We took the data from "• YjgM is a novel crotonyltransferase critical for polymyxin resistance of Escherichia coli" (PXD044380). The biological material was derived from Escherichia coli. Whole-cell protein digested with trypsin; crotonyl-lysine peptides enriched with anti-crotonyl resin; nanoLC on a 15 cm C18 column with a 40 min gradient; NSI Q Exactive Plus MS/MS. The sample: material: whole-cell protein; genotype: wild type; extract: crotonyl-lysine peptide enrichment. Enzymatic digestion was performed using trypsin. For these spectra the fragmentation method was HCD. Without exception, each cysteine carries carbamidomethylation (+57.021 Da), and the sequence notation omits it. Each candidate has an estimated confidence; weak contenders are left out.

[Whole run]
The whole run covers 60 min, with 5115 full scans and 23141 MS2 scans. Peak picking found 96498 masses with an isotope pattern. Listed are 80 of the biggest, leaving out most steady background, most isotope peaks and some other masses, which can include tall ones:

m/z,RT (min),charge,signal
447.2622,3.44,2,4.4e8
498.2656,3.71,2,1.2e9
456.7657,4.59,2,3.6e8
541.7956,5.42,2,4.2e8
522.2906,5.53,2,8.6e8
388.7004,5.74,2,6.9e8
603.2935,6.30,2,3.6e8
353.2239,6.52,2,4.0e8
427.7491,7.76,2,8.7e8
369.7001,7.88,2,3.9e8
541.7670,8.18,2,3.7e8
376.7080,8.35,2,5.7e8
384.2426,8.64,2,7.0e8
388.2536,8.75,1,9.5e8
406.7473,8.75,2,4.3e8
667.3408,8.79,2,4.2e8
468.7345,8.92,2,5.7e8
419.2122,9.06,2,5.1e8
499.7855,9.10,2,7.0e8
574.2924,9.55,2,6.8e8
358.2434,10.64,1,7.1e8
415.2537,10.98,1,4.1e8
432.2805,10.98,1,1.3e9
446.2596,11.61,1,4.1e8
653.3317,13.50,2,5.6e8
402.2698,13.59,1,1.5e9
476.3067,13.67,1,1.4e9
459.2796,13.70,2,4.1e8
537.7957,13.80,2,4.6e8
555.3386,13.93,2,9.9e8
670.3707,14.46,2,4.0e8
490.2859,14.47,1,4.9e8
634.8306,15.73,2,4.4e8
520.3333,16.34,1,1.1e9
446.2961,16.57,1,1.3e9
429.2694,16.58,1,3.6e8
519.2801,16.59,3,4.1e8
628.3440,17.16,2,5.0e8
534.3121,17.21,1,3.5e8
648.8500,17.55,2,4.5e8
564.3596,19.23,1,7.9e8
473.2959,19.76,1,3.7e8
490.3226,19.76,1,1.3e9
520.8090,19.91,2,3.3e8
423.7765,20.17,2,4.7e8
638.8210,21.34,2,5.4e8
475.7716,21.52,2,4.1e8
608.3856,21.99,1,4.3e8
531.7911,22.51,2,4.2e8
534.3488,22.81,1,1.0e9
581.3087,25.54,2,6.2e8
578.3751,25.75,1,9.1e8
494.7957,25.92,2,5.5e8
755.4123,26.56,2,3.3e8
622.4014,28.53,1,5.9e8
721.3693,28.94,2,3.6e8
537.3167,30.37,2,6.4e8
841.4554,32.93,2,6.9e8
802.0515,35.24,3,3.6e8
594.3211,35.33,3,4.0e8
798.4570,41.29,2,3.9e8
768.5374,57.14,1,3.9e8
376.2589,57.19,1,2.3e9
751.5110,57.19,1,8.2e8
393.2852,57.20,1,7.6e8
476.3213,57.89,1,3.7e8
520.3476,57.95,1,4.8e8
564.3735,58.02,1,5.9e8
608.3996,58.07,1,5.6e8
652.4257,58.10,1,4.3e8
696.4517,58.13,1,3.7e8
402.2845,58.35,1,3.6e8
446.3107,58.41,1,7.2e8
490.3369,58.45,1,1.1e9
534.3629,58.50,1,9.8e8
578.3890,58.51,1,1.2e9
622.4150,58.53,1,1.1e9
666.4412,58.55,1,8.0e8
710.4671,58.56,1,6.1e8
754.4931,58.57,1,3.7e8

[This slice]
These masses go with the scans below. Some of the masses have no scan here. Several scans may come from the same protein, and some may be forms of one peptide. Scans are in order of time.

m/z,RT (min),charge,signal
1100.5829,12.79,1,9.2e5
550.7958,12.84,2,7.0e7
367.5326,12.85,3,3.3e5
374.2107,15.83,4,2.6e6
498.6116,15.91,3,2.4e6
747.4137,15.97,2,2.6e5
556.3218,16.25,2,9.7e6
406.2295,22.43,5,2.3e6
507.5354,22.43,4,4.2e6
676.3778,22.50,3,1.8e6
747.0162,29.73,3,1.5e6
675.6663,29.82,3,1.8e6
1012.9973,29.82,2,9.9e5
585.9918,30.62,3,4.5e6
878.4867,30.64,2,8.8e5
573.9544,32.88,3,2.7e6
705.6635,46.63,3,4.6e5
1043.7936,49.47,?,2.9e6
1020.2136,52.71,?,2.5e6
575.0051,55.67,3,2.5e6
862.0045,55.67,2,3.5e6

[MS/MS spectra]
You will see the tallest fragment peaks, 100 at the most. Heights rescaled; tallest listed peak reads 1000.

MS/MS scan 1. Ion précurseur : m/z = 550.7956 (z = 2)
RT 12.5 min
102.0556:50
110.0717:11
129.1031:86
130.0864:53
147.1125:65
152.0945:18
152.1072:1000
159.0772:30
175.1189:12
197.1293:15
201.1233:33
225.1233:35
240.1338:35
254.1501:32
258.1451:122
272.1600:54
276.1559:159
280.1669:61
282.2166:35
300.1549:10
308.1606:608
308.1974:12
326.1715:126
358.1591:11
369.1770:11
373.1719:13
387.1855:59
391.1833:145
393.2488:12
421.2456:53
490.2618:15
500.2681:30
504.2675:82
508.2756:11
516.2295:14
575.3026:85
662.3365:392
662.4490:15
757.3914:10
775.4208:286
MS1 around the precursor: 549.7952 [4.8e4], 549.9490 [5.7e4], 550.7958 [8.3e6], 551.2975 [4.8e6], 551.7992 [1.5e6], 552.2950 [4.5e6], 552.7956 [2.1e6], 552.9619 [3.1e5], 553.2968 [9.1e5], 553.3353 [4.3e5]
Ranked matches:
- EK[Crotonyl]ISALDEK | 0.99
Explained peaks:
| m/z | ion |
|---|---|
| 147.1125 | y1 |
| 276.1559 | y2 |
| 391.1833 | y3 |
| 504.2675 | y4 |
| 575.3026 | y5 |
| 662.3365 | y6 |
| 775.4208 | y7 |
| 326.1715 | b2 |
| 129.1031 | y1-H2O |
| 130.0864 | y1-NH3 |
| 258.1451 | y2-H2O |
| 373.1719 | y3-H2O |
| 308.1606 | b2-H2O |
| 421.2456 | b3-H2O |
| 508.2756 | b4-H2O |
| 102.0556 | a1 |
| 159.0772 | int(SA) |
| 201.1233 | int(IS) |
| 254.1501 | int(ISA-H2O) |
| 272.1600 | int(ISA) |
| 300.1549 | int(ALD) |
| 358.1591 | int(LDE) |
| 387.1855 | int(SALD) |

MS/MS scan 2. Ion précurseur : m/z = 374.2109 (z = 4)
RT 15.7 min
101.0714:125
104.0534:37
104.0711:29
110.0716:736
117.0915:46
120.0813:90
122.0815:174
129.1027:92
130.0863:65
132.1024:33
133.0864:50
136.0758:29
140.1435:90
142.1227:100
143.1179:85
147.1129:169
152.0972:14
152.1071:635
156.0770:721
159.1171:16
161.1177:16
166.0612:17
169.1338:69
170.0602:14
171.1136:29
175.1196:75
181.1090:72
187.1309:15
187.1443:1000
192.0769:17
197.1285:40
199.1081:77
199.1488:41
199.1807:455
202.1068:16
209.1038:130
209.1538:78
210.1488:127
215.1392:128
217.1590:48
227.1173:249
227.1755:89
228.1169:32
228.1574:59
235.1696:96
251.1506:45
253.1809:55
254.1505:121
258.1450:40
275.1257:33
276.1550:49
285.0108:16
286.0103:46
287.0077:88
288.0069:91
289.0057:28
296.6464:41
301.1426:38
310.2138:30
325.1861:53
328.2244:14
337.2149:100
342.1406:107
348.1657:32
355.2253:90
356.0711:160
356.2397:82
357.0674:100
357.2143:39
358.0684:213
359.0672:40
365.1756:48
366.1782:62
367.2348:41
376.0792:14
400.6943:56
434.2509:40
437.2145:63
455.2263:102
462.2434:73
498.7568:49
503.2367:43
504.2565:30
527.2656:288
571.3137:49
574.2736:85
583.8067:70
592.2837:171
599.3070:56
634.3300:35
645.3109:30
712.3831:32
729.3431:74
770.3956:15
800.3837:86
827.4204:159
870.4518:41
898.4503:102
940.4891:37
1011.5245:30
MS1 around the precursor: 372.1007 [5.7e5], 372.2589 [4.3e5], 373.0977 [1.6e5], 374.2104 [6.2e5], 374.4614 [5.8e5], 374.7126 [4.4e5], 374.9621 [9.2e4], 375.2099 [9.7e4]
Ranked matches:
- LITLGK[Crotonyl]AHHLDAH | 0.90
Explained peaks:
| m/z | ion |
|---|---|
| 156.0770 | y1 |
| 227.1173 | y2 |
| 342.1406 | y3 |
| 455.2263 | y4 |
| 228.1169 | y4²⁺ |
| 592.2837 | y5 |
| 296.6464 | y5²⁺ |
| 729.3431 | y6 |
| 365.1756 | y6²⁺ |
| 800.3837 | y7 |
| 400.6943 | y7²⁺ |
| 498.7568 | y8²⁺ |
| 527.2656 | y9²⁺ |
| 583.8067 | y10²⁺ |
| 634.3300 | y11²⁺ |
| 227.1755 | b2 |
| 328.2244 | b3 |
| 209.1038 | y2-H2O |
| 437.2145 | y4-H2O |
| 574.2736 | y5-H2O |
| 310.2138 | b3-H2O |
| 199.1807 | a2 |
| 325.1861 | int(GK[Crotonyl]A) |
| 366.1782 | int(HLD) |
| 367.2348 | int(LGK[Crotonyl]) |
| 462.2434 | int(GK[Crotonyl]AH) |
| 503.2367 | int(HHLD) |
| 110.0716 | immonium H |

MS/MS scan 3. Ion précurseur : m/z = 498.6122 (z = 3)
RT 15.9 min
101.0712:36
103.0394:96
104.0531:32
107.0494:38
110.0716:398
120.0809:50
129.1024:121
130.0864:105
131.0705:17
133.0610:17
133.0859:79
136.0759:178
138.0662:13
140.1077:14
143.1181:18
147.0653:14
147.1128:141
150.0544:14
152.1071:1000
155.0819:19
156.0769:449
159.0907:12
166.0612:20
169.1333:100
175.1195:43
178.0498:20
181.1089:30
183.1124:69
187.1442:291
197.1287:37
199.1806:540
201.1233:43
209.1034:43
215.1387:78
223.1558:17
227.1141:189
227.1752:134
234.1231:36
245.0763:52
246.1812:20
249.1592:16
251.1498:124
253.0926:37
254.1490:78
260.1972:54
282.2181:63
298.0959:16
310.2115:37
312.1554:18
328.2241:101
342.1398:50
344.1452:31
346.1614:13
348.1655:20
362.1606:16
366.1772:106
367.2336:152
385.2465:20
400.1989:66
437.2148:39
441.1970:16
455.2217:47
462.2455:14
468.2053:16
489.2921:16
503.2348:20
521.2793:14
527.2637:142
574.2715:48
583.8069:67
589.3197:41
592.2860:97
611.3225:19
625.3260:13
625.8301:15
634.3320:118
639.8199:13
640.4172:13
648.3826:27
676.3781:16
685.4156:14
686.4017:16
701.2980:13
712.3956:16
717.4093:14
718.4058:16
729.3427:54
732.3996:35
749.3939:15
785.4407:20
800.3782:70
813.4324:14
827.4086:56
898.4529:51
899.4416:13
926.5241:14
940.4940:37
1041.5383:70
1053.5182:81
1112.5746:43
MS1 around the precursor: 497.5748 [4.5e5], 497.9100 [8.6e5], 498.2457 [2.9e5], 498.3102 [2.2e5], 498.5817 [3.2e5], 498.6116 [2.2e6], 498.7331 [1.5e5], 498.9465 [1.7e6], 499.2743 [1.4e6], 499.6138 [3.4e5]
Same neutral mass as scan 2, at another charge and at about the same time. Shared peaks include that scan's y3, y4, y5, y6, y7, y9²⁺, y10²⁺ and y11²⁺.
Ranked matches:
- LITLGK[Crotonyl]AHHLDAH | 0.90
Explained peaks:
| m/z | ion |
|---|---|
| 156.0769 | y1 |
| 227.1141 | y2 |
| 342.1398 | y3 |
| 455.2217 | y4 |
| 592.2860 | y5 |
| 729.3427 | y6 |
| 800.3782 | y7 |
| 1053.5182 | y9 |
| 527.2637 | y9²⁺ |
| 583.8069 | y10²⁺ |
| 634.3320 | y11²⁺ |
| 227.1752 | b2 |
| 328.2241 | b3 |
| 138.0662 | y1-H2O |
| 209.1034 | y2-H2O |
| 437.2148 | y4-H2O |
| 574.2715 | y5-H2O |
| 625.3260 | y11-H2O²⁺ |
| 310.2115 | b3-H2O |
| 199.1806 | a2 |
| 346.1614 | int(AHH) |
| 366.1772 | int(HLD) |
| 367.2336 | int(LGK[Crotonyl]) |
| 385.2465 | int(ITLG) |
| 462.2455 | int(GK[Crotonyl]AH) |
| 503.2348 | int(HHLD) |
| 110.0716 | immonium H |
| 625.8301 | y11-H2O²⁺ M+1 |

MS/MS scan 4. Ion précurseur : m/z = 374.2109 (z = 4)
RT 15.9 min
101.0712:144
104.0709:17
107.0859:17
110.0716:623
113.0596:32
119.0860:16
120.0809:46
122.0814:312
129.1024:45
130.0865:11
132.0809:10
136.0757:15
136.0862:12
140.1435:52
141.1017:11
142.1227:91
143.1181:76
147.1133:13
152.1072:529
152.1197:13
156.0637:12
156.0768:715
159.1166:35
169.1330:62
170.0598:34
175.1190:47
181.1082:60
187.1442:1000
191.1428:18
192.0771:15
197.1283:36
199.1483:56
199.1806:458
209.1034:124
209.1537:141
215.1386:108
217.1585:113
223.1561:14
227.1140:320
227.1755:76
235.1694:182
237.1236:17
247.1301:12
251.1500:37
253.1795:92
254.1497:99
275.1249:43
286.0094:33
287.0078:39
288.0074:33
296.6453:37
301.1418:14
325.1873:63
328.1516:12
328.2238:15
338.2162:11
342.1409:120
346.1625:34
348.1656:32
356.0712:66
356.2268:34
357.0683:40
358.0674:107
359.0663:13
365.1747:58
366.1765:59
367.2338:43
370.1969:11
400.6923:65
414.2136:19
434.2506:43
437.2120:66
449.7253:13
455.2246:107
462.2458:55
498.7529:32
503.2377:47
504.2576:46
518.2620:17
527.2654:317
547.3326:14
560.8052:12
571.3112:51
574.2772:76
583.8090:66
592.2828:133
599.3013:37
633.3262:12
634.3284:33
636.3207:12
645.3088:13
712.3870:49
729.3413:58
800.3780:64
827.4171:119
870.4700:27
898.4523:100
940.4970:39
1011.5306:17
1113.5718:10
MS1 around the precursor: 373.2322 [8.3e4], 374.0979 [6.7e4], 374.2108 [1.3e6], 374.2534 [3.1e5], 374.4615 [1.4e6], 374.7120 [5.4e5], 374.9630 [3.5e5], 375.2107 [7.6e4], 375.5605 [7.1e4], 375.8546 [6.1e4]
Same precursor as scan 2 and at about the same time. The peaks in common include scan 2's y6, y6²⁺, y7, y7²⁺, y8²⁺, y9²⁺, y10²⁺ and y11²⁺.
Ranked matches:
- LITLGK[Crotonyl]AHHLDAH | 0.90
Explained peaks:
| m/z | ion |
|---|---|
| 156.0768 | y1 |
| 227.1140 | y2 |
| 342.1409 | y3 |
| 455.2246 | y4 |
| 592.2828 | y5 |
| 296.6453 | y5²⁺ |
| 729.3413 | y6 |
| 365.1747 | y6²⁺ |
| 800.3780 | y7 |
| 400.6923 | y7²⁺ |
| 498.7529 | y8²⁺ |
| 527.2654 | y9²⁺ |
| 583.8090 | y10²⁺ |
| 634.3284 | y11²⁺ |
| 227.1755 | b2 |
| 328.2238 | b3 |
| 209.1034 | y2-H2O |
| 437.2120 | y4-H2O |
| 574.2772 | y5-H2O |
| 518.2620 | y9-H2O²⁺ |
| 199.1806 | a2 |
| 325.1873 | int(GK[Crotonyl]A) |
| 346.1625 | int(AHH) |
| 366.1765 | int(HLD) |
| 367.2338 | int(LGK[Crotonyl]) |
| 462.2458 | int(GK[Crotonyl]AH) |
| 503.2377 | int(HHLD) |
| 110.0716 | immonium H |

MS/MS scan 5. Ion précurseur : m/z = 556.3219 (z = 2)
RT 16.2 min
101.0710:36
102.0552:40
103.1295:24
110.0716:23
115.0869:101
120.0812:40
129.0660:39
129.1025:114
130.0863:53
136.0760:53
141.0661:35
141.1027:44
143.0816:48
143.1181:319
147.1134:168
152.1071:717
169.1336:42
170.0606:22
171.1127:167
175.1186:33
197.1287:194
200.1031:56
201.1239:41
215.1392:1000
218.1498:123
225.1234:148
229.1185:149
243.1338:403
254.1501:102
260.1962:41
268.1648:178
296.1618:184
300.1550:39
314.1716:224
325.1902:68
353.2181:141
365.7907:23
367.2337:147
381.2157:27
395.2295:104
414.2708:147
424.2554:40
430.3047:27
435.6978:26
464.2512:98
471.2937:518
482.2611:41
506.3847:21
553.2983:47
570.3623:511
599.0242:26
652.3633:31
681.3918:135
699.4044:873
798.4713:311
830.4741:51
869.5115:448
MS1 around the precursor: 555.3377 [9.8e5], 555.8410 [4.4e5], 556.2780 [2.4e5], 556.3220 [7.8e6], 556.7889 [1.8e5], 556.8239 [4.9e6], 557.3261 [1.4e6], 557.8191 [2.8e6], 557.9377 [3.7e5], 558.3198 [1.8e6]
Ranked matches:
- ELAVEVGK[Crotonyl]AK | 0.99
Explained peaks:
| m/z | ion |
|---|---|
| 147.1134 | y1 |
| 218.1498 | y2 |
| 414.2708 | y3 |
| 471.2937 | y4 |
| 570.3623 | y5 |
| 699.4044 | y6 |
| 798.4713 | y7 |
| 869.5115 | y8 |
| 243.1338 | b2 |
| 314.1716 | b3 |
| 129.1025 | y1-H2O |
| 130.0863 | y1-NH3 |
| 201.1239 | y2-NH3 |
| 681.3918 | y6-H2O |
| 225.1234 | b2-H2O |
| 296.1618 | b3-H2O |
| 395.2295 | b4-H2O |
| 102.0552 | a1 |
| 215.1392 | a2 |
| 143.1181 | int(AV-CO) |
| 171.1127 | int(AV) |
| 229.1185 | int(VE) |
| 254.1501 | int(GK[Crotonyl]) |
| 268.1648 | int(K[Crotonyl]A) |
| 300.1550 | int(AVE) |
| 325.1902 | int(GK[Crotonyl]A) |
| 353.2181 | int(VGK[Crotonyl]) |
| 424.2554 | int(VGK[Crotonyl]A) |
| 482.2611 | int(EVGK[Crotonyl]) |

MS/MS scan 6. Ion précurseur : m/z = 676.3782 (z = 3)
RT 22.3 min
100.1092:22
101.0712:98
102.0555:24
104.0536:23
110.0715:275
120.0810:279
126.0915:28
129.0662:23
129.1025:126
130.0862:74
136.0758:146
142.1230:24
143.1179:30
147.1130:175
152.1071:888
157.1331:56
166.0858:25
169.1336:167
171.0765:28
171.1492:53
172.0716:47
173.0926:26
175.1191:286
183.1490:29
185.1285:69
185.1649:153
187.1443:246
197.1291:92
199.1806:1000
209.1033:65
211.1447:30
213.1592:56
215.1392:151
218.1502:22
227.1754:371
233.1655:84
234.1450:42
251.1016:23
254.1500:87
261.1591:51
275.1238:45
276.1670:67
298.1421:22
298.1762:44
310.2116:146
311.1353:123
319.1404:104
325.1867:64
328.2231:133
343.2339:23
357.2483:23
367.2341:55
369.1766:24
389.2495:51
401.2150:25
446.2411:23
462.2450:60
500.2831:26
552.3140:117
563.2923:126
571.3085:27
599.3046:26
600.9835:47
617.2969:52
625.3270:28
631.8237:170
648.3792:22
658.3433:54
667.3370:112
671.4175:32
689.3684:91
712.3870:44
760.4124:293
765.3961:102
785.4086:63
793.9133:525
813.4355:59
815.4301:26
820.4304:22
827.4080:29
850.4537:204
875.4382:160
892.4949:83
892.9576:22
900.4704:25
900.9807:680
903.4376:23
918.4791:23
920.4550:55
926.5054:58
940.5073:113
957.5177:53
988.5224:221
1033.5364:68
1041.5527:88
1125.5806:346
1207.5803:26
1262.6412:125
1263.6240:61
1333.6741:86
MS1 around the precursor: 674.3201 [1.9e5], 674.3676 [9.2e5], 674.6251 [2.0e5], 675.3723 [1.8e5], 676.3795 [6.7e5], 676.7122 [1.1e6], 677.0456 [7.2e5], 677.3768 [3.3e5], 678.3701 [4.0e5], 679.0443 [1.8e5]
Relative to scan 3, the neutral mass is about 533.30 Da heavier. Recurring here: that scan's b2 and b3. Moved by the same mass: that scan's y1 to 689.3684 (y5 here), y2 to 760.4124 (y6 here), y3 to 875.4382 (y7 here), y4 to 988.5224 (y8 here), y5 to 1125.5806 (y9 here).
Ranked matches:
- LITLGK[Crotonyl]AHHLDAHYITR | 0.99
Explained peaks:
| m/z | ion |
|---|---|
| 175.1191 | y1 |
| 276.1670 | y2 |
| 389.2495 | y3 |
| 552.3140 | y4 |
| 689.3684 | y5 |
| 760.4124 | y6 |
| 875.4382 | y7 |
| 988.5224 | y8 |
| 1125.5806 | y9 |
| 563.2923 | y9²⁺ |
| 1262.6412 | y10 |
| 631.8237 | y10²⁺ |
| 1333.6741 | y11 |
| 667.3370 | y11²⁺ |
| 765.3961 | y12²⁺ |
| 793.9133 | y13²⁺ |
| 850.4537 | y14²⁺ |
| 900.9807 | y15²⁺ |
| 957.5177 | y16²⁺ |
| 227.1754 | b2 |
| 328.2231 | b3 |
| 658.3433 | y11-H2O²⁺ |
| 310.2116 | b3-H2O |
| 199.1806 | a2 |
| 187.1443 | int(IT-CO) |
| 197.1291 | int(IT-H2O) |
| 209.1033 | int(AH) |
| 215.1392 | int(IT) |
| 254.1500 | int(GK[Crotonyl]) |
| 275.1238 | int(HH) |
| 325.1867 | int(GK[Crotonyl]A) |
| 367.2341 | int(LGK[Crotonyl]) |
| 462.2450 | int(GK[Crotonyl]AH) |
| 110.0715 | immonium H |
| 136.0758 | immonium Y |

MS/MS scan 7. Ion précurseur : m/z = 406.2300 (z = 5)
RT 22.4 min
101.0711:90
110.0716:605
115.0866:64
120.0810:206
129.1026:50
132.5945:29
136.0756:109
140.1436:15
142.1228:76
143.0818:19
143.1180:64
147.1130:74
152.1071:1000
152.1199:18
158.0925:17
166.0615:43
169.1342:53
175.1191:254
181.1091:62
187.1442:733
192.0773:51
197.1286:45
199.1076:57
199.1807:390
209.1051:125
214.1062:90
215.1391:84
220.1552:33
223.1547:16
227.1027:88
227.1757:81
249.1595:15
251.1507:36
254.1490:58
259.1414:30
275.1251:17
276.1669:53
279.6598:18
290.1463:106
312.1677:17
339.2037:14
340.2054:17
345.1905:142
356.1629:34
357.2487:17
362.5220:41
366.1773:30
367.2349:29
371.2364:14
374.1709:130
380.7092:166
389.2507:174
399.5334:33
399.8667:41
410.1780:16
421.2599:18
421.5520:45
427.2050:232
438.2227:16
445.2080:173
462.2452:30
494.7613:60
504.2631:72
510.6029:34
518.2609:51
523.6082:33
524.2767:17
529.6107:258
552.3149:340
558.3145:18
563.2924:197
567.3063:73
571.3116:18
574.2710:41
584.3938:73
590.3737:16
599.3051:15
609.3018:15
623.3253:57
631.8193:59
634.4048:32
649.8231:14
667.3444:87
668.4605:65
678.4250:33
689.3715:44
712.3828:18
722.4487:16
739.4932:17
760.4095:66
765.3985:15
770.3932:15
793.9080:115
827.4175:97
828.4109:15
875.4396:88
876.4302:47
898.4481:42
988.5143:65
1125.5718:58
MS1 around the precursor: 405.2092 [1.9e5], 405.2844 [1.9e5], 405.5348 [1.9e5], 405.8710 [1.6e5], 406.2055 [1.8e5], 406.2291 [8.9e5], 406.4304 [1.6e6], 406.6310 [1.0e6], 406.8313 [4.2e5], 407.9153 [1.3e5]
Same neutral mass as scan 6, in a different charge state and at about the same time. Recurring here: that scan's y7, y8, y9, y9²⁺, y10²⁺, y11²⁺, y12²⁺ and y13²⁺.
Ranked matches:
- LITLGK[Crotonyl]AHHLDAHYITR | 0.99
Explained peaks:
| m/z | ion |
|---|---|
| 175.1191 | y1 |
| 276.1669 | y2 |
| 389.2507 | y3 |
| 552.3149 | y4 |
| 689.3715 | y5 |
| 345.1905 | y5²⁺ |
| 760.4095 | y6 |
| 380.7092 | y6²⁺ |
| 875.4396 | y7 |
| 438.2227 | y7²⁺ |
| 988.5143 | y8 |
| 494.7613 | y8²⁺ |
| 1125.5718 | y9 |
| 563.2924 | y9²⁺ |
| 631.8193 | y10²⁺ |
| 421.5520 | y10³⁺ |
| 667.3444 | y11²⁺ |
| 765.3985 | y12²⁺ |
| 510.6029 | y12³⁺ |
| 793.9080 | y13²⁺ |
| 529.6107 | y13³⁺ |
| 567.3063 | y14³⁺ |
| 227.1757 | b2 |
| 158.0925 | y1-NH3 |
| 259.1414 | y2-NH3 |
| 371.2364 | y3-H2O |
| 199.1807 | a2 |
| 181.1091 | int(AH-CO) |
| 187.1442 | int(IT-CO) |
| 197.1286 | int(IT-H2O) |
| 209.1051 | int(AH) |
| 215.1391 | int(IT) |
| 223.1547 | int(HL-CO) |
| 251.1507 | int(HL) |
| 254.1490 | int(GK[Crotonyl]) |
| 275.1251 | int(HH) |
| 366.1773 | int(HLD) |
| 367.2349 | int(LGK[Crotonyl]) |
| 462.2452 | int(GK[Crotonyl]AH) |
| 110.0716 | immonium H |
| 136.0756 | immonium Y |

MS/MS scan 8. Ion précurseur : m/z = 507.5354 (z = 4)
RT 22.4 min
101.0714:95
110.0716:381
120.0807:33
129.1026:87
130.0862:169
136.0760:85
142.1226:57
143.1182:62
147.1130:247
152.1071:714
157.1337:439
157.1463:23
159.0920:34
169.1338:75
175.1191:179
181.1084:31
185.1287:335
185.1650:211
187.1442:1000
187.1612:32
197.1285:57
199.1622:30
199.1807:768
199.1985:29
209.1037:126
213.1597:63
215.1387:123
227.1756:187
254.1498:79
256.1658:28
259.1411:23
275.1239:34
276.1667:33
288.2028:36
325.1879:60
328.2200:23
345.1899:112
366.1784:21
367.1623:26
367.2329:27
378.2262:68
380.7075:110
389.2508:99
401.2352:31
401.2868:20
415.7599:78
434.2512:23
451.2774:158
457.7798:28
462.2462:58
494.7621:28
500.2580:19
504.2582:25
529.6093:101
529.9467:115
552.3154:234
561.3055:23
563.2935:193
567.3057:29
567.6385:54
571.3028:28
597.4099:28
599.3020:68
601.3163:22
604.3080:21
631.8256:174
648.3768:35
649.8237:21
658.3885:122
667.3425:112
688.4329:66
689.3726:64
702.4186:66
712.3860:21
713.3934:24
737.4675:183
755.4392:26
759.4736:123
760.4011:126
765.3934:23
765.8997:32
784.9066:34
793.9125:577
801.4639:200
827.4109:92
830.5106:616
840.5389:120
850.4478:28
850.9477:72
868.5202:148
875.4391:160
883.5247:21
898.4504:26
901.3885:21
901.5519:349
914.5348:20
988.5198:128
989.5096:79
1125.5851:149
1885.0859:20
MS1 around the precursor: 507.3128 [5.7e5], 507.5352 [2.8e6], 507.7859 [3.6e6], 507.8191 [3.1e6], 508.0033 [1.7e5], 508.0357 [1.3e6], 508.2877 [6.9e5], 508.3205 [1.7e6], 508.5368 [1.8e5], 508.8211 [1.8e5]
Same neutral mass as scan 6, in a different charge state and at about the same time. Shared peaks include that scan's y8, y9, y9²⁺, y10²⁺, y11²⁺, y12²⁺, y13²⁺ and y14²⁺.
Ranked matches:
- LITLGK[Crotonyl]AHHLDAHYITR | 0.99
Explained peaks:
| m/z | ion |
|---|---|
| 175.1191 | y1 |
| 276.1667 | y2 |
| 389.2508 | y3 |
| 552.3154 | y4 |
| 689.3726 | y5 |
| 345.1899 | y5²⁺ |
| 760.4011 | y6 |
| 380.7075 | y6²⁺ |
| 875.4391 | y7 |
| 988.5198 | y8 |
| 494.7621 | y8²⁺ |
| 1125.5851 | y9 |
| 563.2935 | y9²⁺ |
| 631.8256 | y10²⁺ |
| 667.3425 | y11²⁺ |
| 765.3934 | y12²⁺ |
| 793.9125 | y13²⁺ |
| 529.6093 | y13³⁺ |
| 850.4478 | y14²⁺ |
| 567.3057 | y14³⁺ |
| 227.1756 | b2 |
| 328.2200 | b3 |
| 259.1411 | y2-NH3 |
| 784.9066 | y13-H2O²⁺ |
| 199.1807 | a2 |
| 325.1879 | int(GK[Crotonyl]A) |
| 366.1784 | int(HLD) |
| 367.2329 | int(LGK[Crotonyl]) |
| 462.2462 | int(GK[Crotonyl]AH) |
| 110.0716 | immonium H |
| 136.0760 | immonium Y |
| 529.9467 | y13³⁺ M+1 |
| 567.6385 | y14³⁺ M+1 |
| 765.8997 | y12²⁺ M+1 |

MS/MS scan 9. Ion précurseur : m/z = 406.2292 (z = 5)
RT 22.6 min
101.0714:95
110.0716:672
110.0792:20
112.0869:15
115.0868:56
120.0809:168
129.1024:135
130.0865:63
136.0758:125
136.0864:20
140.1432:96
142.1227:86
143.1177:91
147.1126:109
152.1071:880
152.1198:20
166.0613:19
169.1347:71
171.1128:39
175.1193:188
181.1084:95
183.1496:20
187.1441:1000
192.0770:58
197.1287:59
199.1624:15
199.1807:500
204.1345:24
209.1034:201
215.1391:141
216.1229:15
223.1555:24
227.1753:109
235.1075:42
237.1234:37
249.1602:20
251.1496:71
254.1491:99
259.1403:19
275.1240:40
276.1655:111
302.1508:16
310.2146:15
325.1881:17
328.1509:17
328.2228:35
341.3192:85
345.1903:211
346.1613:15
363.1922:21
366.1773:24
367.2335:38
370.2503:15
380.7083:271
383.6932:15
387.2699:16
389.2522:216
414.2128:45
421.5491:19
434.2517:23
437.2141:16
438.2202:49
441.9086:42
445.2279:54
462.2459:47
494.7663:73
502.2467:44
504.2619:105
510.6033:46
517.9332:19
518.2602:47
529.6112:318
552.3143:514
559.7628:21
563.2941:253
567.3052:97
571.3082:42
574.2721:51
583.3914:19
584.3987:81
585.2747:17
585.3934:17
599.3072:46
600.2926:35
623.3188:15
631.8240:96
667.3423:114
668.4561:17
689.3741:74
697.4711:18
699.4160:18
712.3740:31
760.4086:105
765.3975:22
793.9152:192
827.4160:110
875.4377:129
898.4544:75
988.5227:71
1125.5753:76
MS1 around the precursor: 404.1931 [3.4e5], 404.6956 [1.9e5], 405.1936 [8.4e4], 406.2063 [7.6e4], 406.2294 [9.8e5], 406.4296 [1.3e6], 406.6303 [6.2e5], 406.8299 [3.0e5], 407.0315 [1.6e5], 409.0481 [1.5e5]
The same neutral mass as scan 8, in a different charge state and at about the same time. Recurring here: that scan's y9, y9²⁺, y10²⁺, y11²⁺, y12²⁺, y13²⁺, y13³⁺ and y14³⁺.
Ranked matches:
- LITLGK[Crotonyl]AHHLDAHYITR | 0.99
Explained peaks:
| m/z | ion |
|---|---|
| 175.1193 | y1 |
| 276.1655 | y2 |
| 389.2522 | y3 |
| 552.3143 | y4 |
| 689.3741 | y5 |
| 345.1903 | y5²⁺ |
| 760.4086 | y6 |
| 380.7083 | y6²⁺ |
| 875.4377 | y7 |
| 438.2202 | y7²⁺ |
| 988.5227 | y8 |
| 494.7663 | y8²⁺ |
| 1125.5753 | y9 |
| 563.2941 | y9²⁺ |
| 631.8240 | y10²⁺ |
| 421.5491 | y10³⁺ |
| 667.3423 | y11²⁺ |
| 445.2279 | y11³⁺ |
| 765.3975 | y12²⁺ |
| 510.6033 | y12³⁺ |
| 793.9152 | y13²⁺ |
| 529.6112 | y13³⁺ |
| 567.3052 | y14³⁺ |
| 227.1753 | b2 |
| 328.2228 | b3 |
| 259.1403 | y2-NH3 |
| 310.2146 | b3-H2O |
| 199.1807 | a2 |
| 143.1177 | int(LG-CO) |
| 171.1128 | int(LG) |
| 181.1084 | int(AH-CO) |
| 187.1441 | int(IT-CO) |
| 197.1287 | int(IT-H2O) |
| 209.1034 | int(AH) |
| 215.1391 | int(IT) |
| 223.1555 | int(HL-CO) |
| 251.1496 | int(HL) |
| 254.1491 | int(GK[Crotonyl]) |
| 275.1240 | int(HH) |
| 325.1881 | int(GK[Crotonyl]A) |
| 346.1613 | int(AHH) |
| 366.1773 | int(HLD) |
| 367.2335 | int(LGK[Crotonyl]) |
| 414.2128 | int(HYI) |
| 437.2141 | int(HLDA) |
| 462.2459 | int(GK[Crotonyl]AH) |
| 110.0716 | immonium H |
| 112.0869 | immonium R-NH3 |
| 136.0758 | immonium Y |

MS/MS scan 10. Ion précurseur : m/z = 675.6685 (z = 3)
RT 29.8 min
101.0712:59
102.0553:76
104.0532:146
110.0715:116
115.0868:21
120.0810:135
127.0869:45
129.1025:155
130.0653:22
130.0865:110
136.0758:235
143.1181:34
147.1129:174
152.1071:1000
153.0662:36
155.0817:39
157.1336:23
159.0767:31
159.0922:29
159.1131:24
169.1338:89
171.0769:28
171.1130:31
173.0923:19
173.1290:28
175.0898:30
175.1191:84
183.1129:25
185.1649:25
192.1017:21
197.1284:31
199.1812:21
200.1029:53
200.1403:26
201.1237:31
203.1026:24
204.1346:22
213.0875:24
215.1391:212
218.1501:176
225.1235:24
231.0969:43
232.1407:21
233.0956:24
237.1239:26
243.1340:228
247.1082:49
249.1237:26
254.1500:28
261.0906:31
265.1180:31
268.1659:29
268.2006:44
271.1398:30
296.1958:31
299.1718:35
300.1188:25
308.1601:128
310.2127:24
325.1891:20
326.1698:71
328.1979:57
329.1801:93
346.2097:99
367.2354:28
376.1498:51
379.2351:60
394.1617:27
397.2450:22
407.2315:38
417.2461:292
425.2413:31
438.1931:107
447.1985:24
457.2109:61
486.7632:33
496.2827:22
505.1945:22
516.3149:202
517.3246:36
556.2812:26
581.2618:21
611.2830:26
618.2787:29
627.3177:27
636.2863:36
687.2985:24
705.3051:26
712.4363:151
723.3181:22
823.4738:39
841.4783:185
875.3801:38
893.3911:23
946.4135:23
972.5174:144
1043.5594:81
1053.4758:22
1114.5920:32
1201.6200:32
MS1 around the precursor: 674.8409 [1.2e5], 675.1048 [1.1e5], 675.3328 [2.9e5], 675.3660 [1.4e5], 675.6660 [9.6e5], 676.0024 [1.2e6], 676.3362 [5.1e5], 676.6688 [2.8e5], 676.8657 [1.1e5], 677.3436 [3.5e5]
Ranked matches:
- IEYTESTSAAMEK[Crotonyl]VAQAK | 0.99
Explained peaks:
| m/z | ion |
|---|---|
| 147.1129 | y1 |
| 218.1501 | y2 |
| 346.2097 | y3 |
| 417.2461 | y4 |
| 516.3149 | y5 |
| 712.4363 | y6 |
| 841.4783 | y7 |
| 972.5174 | y8 |
| 486.7632 | y8²⁺ |
| 1043.5594 | y9 |
| 1114.5920 | y10 |
| 1201.6200 | y11 |
| 243.1340 | b2 |
| 636.2863 | b5 |
| 723.3181 | b6 |
| 1053.4758 | b10 |
| 129.1025 | y1-H2O |
| 130.0865 | y1-NH3 |
| 200.1403 | y2-H2O |
| 201.1237 | y2-NH3 |
| 328.1979 | y3-H2O |
| 329.1801 | y3-NH3 |
| 823.4738 | y7-H2O |
| 225.1235 | b2-H2O |
| 618.2787 | b5-H2O |
| 705.3051 | b6-H2O |
| 893.3911 | b8-H2O |
| 215.1391 | a2 |
| 143.1181 | int(VA-CO) |
| 159.0767 | int(SA) |
| 171.1130 | int(VA) |
| 200.1029 | int(AQ) |
| 203.1026 | int(TE-CO) |
| 213.0875 | int(TE-H2O) |
| 231.0969 | int(TE) |
| 233.0956 | int(ME-CO) |
| 237.1239 | int(YT-CO) |
| 247.1082 | int(YT-H2O) |
| 261.0906 | int(ME) |
| 265.1180 | int(YT) |
| 268.2006 | int(K[Crotonyl]V-CO) |
| 271.1398 | int(AQA) |
| 296.1958 | int(K[Crotonyl]V) |
| 299.1718 | int(VAQ) |
| 308.1601 | int(EK[Crotonyl]-H2O) |
| 326.1698 | int(EK[Crotonyl]) |
| 367.2354 | int(K[Crotonyl]VA) |
| 376.1498 | int(EYT-H2O) |
| 394.1617 | int(EYT) |
| 407.2315 | int(EK[Crotonyl]V-H2O) |
| 425.2413 | int(EK[Crotonyl]V) |
| 457.2109 | int(MEK[Crotonyl]) |
| 556.2812 | int(MEK[Crotonyl]V) |
| 101.0712 | immonium Q |
| 102.0553 | immonium E |
| 104.0532 | immonium M |
| 136.0758 | immonium Y |

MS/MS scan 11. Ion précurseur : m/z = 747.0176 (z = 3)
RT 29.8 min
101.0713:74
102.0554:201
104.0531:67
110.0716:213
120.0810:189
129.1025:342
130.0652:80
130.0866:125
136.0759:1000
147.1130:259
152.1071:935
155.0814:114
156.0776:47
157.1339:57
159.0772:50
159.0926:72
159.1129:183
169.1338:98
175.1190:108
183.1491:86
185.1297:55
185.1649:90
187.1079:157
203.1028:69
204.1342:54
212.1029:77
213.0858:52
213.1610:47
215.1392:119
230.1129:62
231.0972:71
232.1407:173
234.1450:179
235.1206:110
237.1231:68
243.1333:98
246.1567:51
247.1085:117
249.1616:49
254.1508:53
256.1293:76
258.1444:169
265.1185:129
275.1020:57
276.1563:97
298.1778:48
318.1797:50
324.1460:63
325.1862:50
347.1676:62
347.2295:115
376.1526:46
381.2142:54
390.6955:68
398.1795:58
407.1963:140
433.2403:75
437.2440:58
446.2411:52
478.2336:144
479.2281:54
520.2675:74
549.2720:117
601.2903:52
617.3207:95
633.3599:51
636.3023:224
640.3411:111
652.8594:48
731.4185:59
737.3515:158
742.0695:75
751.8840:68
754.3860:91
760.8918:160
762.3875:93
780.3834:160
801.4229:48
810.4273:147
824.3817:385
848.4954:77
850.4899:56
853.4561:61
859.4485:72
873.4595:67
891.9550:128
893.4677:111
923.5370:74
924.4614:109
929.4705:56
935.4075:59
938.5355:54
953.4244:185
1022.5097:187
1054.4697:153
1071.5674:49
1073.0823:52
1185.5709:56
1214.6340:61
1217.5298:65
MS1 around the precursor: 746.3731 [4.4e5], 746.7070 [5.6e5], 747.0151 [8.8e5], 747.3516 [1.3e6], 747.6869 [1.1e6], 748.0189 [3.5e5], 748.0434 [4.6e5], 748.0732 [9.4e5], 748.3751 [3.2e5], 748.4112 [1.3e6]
Ranked matches:
- YPHWK[Crotonyl]IEYTESTSAAMEK | 0.99
Explained peaks:
| m/z | ion |
|---|---|
| 147.1130 | y1 |
| 276.1563 | y2 |
| 407.1963 | y3 |
| 478.2336 | y4 |
| 549.2720 | y5 |
| 636.3023 | y6 |
| 737.3515 | y7 |
| 824.3817 | y8 |
| 953.4244 | y9 |
| 1054.4697 | y10 |
| 1217.5298 | y11 |
| 398.1795 | b3 |
| 780.3834 | b5 |
| 390.6955 | b5²⁺ |
| 893.4677 | b6 |
| 1022.5097 | b7 |
| 1185.5709 | b8 |
| 129.1025 | y1-H2O |
| 130.0866 | y1-NH3 |
| 258.1444 | y2-H2O |
| 935.4075 | y9-H2O |
| 212.1029 | int(SAA-H2O) |
| 230.1129 | int(SAA) |
| 520.2675 | int(HWK[Crotonyl]) |
| 617.3207 | int(PHWK[Crotonyl]) |
| 859.4485 | int(PHWK[Crotonyl]IE) |
| 102.0554 | immonium E |
| 104.0531 | immonium M |
| 110.0716 | immonium H |
| 136.0759 | immonium Y |
| 159.0926 | immonium W |

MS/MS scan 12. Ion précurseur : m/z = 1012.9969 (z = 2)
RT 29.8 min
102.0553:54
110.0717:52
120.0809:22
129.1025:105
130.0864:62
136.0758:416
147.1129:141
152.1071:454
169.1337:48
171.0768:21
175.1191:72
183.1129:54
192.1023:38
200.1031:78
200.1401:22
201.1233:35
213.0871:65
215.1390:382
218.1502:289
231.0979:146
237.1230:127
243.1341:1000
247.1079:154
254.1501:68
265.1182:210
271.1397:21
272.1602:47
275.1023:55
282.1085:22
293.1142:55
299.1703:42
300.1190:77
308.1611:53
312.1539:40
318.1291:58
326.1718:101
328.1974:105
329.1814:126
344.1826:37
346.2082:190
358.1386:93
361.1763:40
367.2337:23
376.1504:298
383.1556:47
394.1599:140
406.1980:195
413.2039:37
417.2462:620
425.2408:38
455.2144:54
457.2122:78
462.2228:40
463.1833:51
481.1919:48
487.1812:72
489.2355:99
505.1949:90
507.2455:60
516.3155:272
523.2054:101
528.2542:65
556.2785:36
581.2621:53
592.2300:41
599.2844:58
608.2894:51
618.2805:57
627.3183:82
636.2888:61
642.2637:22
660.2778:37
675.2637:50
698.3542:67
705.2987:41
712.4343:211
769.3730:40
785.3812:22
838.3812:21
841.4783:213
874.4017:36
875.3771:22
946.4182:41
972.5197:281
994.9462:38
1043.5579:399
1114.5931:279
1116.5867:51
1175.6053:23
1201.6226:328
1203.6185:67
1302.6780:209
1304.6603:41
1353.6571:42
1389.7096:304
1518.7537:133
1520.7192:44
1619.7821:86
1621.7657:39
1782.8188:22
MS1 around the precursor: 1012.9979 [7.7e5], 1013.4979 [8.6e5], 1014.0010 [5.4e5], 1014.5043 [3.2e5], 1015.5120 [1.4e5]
Same neutral mass as scan 10, in a different charge state and at about the same time. Recurring here: that scan's y4, y5, y6, y7, y8, y9, y10 and y11.
Ranked matches:
- IEYTESTSAAMEK[Crotonyl]VAQAK | 0.99
Explained peaks:
| m/z | ion |
|---|---|
| 147.1129 | y1 |
| 218.1502 | y2 |
| 346.2082 | y3 |
| 417.2462 | y4 |
| 516.3155 | y5 |
| 712.4343 | y6 |
| 841.4783 | y7 |
| 972.5197 | y8 |
| 1043.5579 | y9 |
| 1114.5931 | y10 |
| 1201.6226 | y11 |
| 1302.6780 | y12 |
| 1389.7096 | y13 |
| 1518.7537 | y14 |
| 243.1341 | b2 |
| 406.1980 | b3 |
| 507.2455 | b4 |
| 636.2888 | b5 |
| 129.1025 | y1-H2O |
| 130.0864 | y1-NH3 |
| 200.1401 | y2-H2O |
| 201.1233 | y2-NH3 |
| 328.1974 | y3-H2O |
| 329.1814 | y3-NH3 |
| 489.2355 | b4-H2O |
| 618.2805 | b5-H2O |
| 215.1390 | a2 |
| 608.2894 | a5 |
| 200.1031 | int(AQ) |
| 213.0871 | int(TE-H2O) |
| 231.0979 | int(TE) |
| 237.1230 | int(YT-CO) |
| 247.1079 | int(YT-H2O) |
| 265.1182 | int(YT) |
| 271.1397 | int(AQA) |
| 275.1023 | int(EY-H2O) |
| 293.1142 | int(EY) |
| 299.1703 | int(VAQ) |
| 300.1190 | int(TES-H2O) |
| 308.1611 | int(EK[Crotonyl]-H2O) |
| 318.1291 | int(TES) |
| 326.1718 | int(EK[Crotonyl]) |
| 367.2337 | int(K[Crotonyl]VA) |
| 376.1504 | int(EYT-H2O) |
| 394.1599 | int(EYT) |
| 425.2408 | int(EK[Crotonyl]V) |
| 457.2122 | int(MEK[Crotonyl]) |
| 481.1919 | int(YTES) |
| 523.2054 | int(EYTE) |
| 556.2785 | int(MEK[Crotonyl]V) |
| 102.0553 | immonium E |
| 136.0758 | immonium Y |

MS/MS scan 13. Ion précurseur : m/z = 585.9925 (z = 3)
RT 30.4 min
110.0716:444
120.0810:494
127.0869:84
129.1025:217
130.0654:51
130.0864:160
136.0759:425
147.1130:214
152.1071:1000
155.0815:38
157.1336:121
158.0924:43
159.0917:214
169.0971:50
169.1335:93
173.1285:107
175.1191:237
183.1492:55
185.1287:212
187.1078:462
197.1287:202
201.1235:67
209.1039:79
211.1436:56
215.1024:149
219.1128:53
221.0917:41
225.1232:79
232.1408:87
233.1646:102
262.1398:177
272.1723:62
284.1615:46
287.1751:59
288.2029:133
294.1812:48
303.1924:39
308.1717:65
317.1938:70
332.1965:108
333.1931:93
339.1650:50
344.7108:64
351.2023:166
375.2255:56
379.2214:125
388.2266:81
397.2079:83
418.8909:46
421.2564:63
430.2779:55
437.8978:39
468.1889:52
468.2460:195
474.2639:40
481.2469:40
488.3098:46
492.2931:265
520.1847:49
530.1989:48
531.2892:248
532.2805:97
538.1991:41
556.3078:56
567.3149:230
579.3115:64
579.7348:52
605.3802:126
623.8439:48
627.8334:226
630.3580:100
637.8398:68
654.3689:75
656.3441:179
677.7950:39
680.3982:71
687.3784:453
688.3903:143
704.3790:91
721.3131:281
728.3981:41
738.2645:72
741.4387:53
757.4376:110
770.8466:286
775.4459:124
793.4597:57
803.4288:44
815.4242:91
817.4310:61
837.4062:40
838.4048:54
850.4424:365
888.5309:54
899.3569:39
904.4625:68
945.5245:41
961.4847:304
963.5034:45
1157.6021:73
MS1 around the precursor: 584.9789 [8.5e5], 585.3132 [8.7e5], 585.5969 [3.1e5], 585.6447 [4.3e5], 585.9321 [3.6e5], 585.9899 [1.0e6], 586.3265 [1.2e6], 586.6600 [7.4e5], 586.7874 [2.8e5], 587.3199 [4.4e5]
Ranked matches:
- IAFLGPK[Crotonyl]GSYSHLAAR | 0.99
Explained peaks:
| m/z | ion |
|---|---|
| 175.1191 | y1 |
| 317.1938 | y3 |
| 430.2779 | y4 |
| 654.3689 | y6 |
| 817.4310 | y7 |
| 904.4625 | y8 |
| 961.4847 | y9 |
| 481.2469 | y9²⁺ |
| 1157.6021 | y10 |
| 579.3115 | y10²⁺ |
| 627.8334 | y11²⁺ |
| 656.3441 | y12²⁺ |
| 185.1287 | b2 |
| 332.1965 | b3 |
| 158.0924 | y1-NH3 |
| 704.3790 | y13-NH3²⁺ |
| 157.1336 | a2 |
| 351.2023 | int(GPK[Crotonyl]) |
| 110.0716 | immonium H |
| 120.0810 | immonium F |
| 136.0759 | immonium Y |

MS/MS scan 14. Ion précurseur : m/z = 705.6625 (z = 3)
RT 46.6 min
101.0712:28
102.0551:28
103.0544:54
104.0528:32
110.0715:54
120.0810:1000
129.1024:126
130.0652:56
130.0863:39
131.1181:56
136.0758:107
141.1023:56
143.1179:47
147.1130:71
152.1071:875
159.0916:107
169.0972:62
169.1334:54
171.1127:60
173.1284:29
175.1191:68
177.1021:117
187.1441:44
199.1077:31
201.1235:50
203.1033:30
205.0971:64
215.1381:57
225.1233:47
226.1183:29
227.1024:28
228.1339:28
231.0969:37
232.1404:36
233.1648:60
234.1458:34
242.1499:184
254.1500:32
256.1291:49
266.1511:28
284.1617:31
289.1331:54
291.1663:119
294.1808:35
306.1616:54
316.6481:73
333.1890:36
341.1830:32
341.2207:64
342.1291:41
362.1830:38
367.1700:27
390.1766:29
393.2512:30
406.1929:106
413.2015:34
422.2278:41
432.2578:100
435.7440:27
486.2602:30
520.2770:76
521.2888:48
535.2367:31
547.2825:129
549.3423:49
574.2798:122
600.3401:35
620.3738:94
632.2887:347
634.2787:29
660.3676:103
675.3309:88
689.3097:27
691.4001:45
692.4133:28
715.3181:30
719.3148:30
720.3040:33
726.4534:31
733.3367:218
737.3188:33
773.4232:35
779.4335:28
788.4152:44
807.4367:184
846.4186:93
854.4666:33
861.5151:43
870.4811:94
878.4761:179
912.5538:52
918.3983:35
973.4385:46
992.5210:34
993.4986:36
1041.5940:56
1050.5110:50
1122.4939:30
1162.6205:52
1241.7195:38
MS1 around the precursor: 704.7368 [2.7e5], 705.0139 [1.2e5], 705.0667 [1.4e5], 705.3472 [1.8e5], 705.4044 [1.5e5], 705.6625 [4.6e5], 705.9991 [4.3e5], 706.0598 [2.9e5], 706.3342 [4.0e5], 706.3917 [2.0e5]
Ranked matches: unidentified

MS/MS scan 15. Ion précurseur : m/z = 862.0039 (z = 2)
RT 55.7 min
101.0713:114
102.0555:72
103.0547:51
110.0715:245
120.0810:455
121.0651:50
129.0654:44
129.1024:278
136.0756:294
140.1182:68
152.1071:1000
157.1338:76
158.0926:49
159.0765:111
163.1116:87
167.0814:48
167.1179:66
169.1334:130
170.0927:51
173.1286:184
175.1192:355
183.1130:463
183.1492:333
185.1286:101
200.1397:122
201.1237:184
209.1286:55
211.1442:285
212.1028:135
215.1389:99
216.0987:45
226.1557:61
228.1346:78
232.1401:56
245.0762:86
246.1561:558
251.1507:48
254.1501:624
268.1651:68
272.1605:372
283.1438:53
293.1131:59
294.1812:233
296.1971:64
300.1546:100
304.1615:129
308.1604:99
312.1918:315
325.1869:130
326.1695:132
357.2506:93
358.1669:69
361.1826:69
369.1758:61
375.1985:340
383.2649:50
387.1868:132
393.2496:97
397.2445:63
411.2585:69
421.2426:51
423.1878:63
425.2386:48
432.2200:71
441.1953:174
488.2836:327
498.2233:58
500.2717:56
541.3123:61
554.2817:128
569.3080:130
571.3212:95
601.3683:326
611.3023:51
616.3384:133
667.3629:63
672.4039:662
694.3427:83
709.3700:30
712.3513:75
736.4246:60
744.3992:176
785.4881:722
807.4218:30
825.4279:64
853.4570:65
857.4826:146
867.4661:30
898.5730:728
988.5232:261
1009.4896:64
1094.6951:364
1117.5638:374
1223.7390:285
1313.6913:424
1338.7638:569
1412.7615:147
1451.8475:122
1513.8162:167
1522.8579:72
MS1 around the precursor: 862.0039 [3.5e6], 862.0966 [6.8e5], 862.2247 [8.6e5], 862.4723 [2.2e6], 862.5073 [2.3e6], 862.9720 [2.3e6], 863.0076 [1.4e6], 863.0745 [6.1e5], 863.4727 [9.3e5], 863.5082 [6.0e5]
Ranked matches:
- ISALDEK[Crotonyl]LLALLAER | 0.99
Explained peaks:
| m/z | ion |
|---|---|
| 175.1192 | y1 |
| 304.1615 | y2 |
| 375.1985 | y3 |
| 488.2836 | y4 |
| 601.3683 | y5 |
| 672.4039 | y6 |
| 785.4881 | y7 |
| 393.2496 | y7²⁺ |
| 898.5730 | y8 |
| 1094.6951 | y9 |
| 1223.7390 | y10 |
| 1338.7638 | y11 |
| 1451.8475 | y12 |
| 201.1237 | b2 |
| 272.1605 | b3 |
| 500.2717 | b5 |
| 825.4279 | b7 |
| 158.0926 | y1-NH3 |
| 183.1130 | b2-H2O |
| 254.1501 | b3-H2O |
| 611.3023 | b6-H2O |
| 807.4218 | b7-H2O |
| 173.1286 | a2 |
| 157.1338 | int(AL-CO) |
| 159.0765 | int(SA) |
| 185.1286 | int(AL) |
| 245.0762 | int(DE) |
| 300.1546 | int(ALD) |
| 308.1604 | int(EK[Crotonyl]-H2O) |
| 326.1695 | int(EK[Crotonyl]) |
| 387.1868 | int(SALD) |
| 423.1878 | int(DEK[Crotonyl]-H2O) |
| 441.1953 | int(DEK[Crotonyl]) |
| 554.2817 | int(LDEK[Crotonyl]) |
| 102.0555 | immonium E |

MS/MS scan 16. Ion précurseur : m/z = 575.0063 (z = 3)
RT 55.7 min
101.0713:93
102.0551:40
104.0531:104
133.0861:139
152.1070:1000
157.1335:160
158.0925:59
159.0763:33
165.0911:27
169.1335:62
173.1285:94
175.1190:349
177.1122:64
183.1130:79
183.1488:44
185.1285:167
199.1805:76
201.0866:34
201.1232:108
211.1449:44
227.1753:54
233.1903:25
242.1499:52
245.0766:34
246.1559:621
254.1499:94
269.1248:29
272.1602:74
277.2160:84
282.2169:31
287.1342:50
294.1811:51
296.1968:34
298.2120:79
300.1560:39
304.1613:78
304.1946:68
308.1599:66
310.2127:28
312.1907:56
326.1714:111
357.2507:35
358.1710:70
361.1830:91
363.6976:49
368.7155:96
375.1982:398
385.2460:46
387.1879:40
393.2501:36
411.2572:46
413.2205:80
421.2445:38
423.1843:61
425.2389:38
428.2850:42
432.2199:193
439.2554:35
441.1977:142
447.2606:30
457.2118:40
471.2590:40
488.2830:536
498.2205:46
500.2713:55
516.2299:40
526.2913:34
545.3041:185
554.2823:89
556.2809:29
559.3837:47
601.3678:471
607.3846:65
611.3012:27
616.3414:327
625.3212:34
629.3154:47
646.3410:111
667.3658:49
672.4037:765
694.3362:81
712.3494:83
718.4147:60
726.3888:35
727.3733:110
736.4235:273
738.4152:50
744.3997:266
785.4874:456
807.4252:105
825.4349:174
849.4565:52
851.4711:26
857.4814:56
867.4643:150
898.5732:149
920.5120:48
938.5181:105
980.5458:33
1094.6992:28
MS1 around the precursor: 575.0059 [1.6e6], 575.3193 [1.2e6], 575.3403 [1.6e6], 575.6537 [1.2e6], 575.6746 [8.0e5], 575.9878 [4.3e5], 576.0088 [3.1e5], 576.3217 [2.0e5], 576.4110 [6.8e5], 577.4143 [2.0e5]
Same neutral mass as scan 15, in a different charge state and at about the same time. Shared peaks include that scan's y3, y4, y5, y6, y7, y7²⁺, y8 and y9.
Ranked matches:
- ISALDEK[Crotonyl]LLALLAER | 0.99
Explained peaks:
| m/z | ion |
|---|---|
| 175.1190 | y1 |
| 304.1613 | y2 |
| 375.1982 | y3 |
| 488.2830 | y4 |
| 601.3678 | y5 |
| 672.4037 | y6 |
| 785.4874 | y7 |
| 393.2501 | y7²⁺ |
| 898.5732 | y8 |
| 1094.6992 | y9 |
| 201.1232 | b2 |
| 272.1602 | b3 |
| 385.2460 | b4 |
| 500.2713 | b5 |
| 629.3154 | b6 |
| 825.4349 | b7 |
| 413.2205 | b7²⁺ |
| 938.5181 | b8 |
| 158.0925 | y1-NH3 |
| 287.1342 | y2-NH3 |
| 358.1710 | y3-NH3 |
| 471.2590 | y4-NH3 |
| 183.1130 | b2-H2O |
| 254.1499 | b3-H2O |
| 611.3012 | b6-H2O |
| 807.4252 | b7-H2O |
| 920.5120 | b8-H2O |
| 173.1285 | a2 |
| 357.2507 | a4 |
| 157.1335 | int(AL-CO) |
| 159.0763 | int(SA) |
| 185.1285 | int(AL) |
| 199.1805 | int(LL-CO) |
| 201.0866 | int(AE) |
| 227.1753 | int(LL) |
| 245.0766 | int(DE) |
| 282.2169 | int(K[Crotonyl]L-CO) |
| 298.2120 | int(LLA) |
| 300.1560 | int(ALD) |
| 308.1599 | int(EK[Crotonyl]-H2O) |
| 310.2127 | int(K[Crotonyl]L) |
| 326.1714 | int(EK[Crotonyl]) |
| 387.1879 | int(SALD) |
| 421.2445 | int(EK[Crotonyl]L-H2O) |
| 423.1843 | int(DEK[Crotonyl]-H2O) |
| 439.2554 | int(EK[Crotonyl]L) |
| 441.1977 | int(DEK[Crotonyl]) |
| 554.2823 | int(LDEK[Crotonyl]) |
| 102.0551 | immonium E |

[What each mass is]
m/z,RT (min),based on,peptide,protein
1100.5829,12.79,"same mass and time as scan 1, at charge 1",EK[Crotonyl]ISALDEK,pheA
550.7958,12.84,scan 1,EK[Crotonyl]ISALDEK,pheA
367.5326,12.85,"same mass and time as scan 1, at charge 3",EK[Crotonyl]ISALDEK,pheA
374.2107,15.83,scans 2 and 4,LITLGK[Crotonyl]AHHLDAH,pheA
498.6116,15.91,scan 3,LITLGK[Crotonyl]AHHLDAH,pheA
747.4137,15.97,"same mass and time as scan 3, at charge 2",LITLGK[Crotonyl]AHHLDAH,pheA
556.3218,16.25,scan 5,ELAVEVGK[Crotonyl]AK,pheA
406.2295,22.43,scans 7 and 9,LITLGK[Crotonyl]AHHLDAHYITR,pheA
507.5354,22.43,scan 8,LITLGK[Crotonyl]AHHLDAHYITR,pheA
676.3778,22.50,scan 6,LITLGK[Crotonyl]AHHLDAHYITR,pheA
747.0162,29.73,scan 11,YPHWK[Crotonyl]IEYTESTSAAMEK,pheA
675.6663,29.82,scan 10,IEYTESTSAAMEK[Crotonyl]VAQAK,pheA
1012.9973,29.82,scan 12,IEYTESTSAAMEK[Crotonyl]VAQAK,pheA
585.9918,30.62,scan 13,IAFLGPK[Crotonyl]GSYSHLAAR,pheA
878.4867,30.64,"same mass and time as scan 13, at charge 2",IAFLGPK[Crotonyl]GSYSHLAAR,pheA
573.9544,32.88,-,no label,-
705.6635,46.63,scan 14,no label,-
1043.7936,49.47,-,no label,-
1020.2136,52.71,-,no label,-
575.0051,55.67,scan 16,ISALDEK[Crotonyl]LLALLAER,pheA
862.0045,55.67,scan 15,ISALDEK[Crotonyl]LLALLAER,pheA

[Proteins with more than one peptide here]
- Scans 1, 2, 3, 4, 5, 6, 7, 8, 9, 10, 11, 12, 13, 15 and 16: 8 peptides of Bifunctional chorismate mutase/prephenate dehydratase (pheA, P0A9J9). These scans cover residues 12-28, 30-39, 59-75, 106-121 and 223-245 of its 386 residues.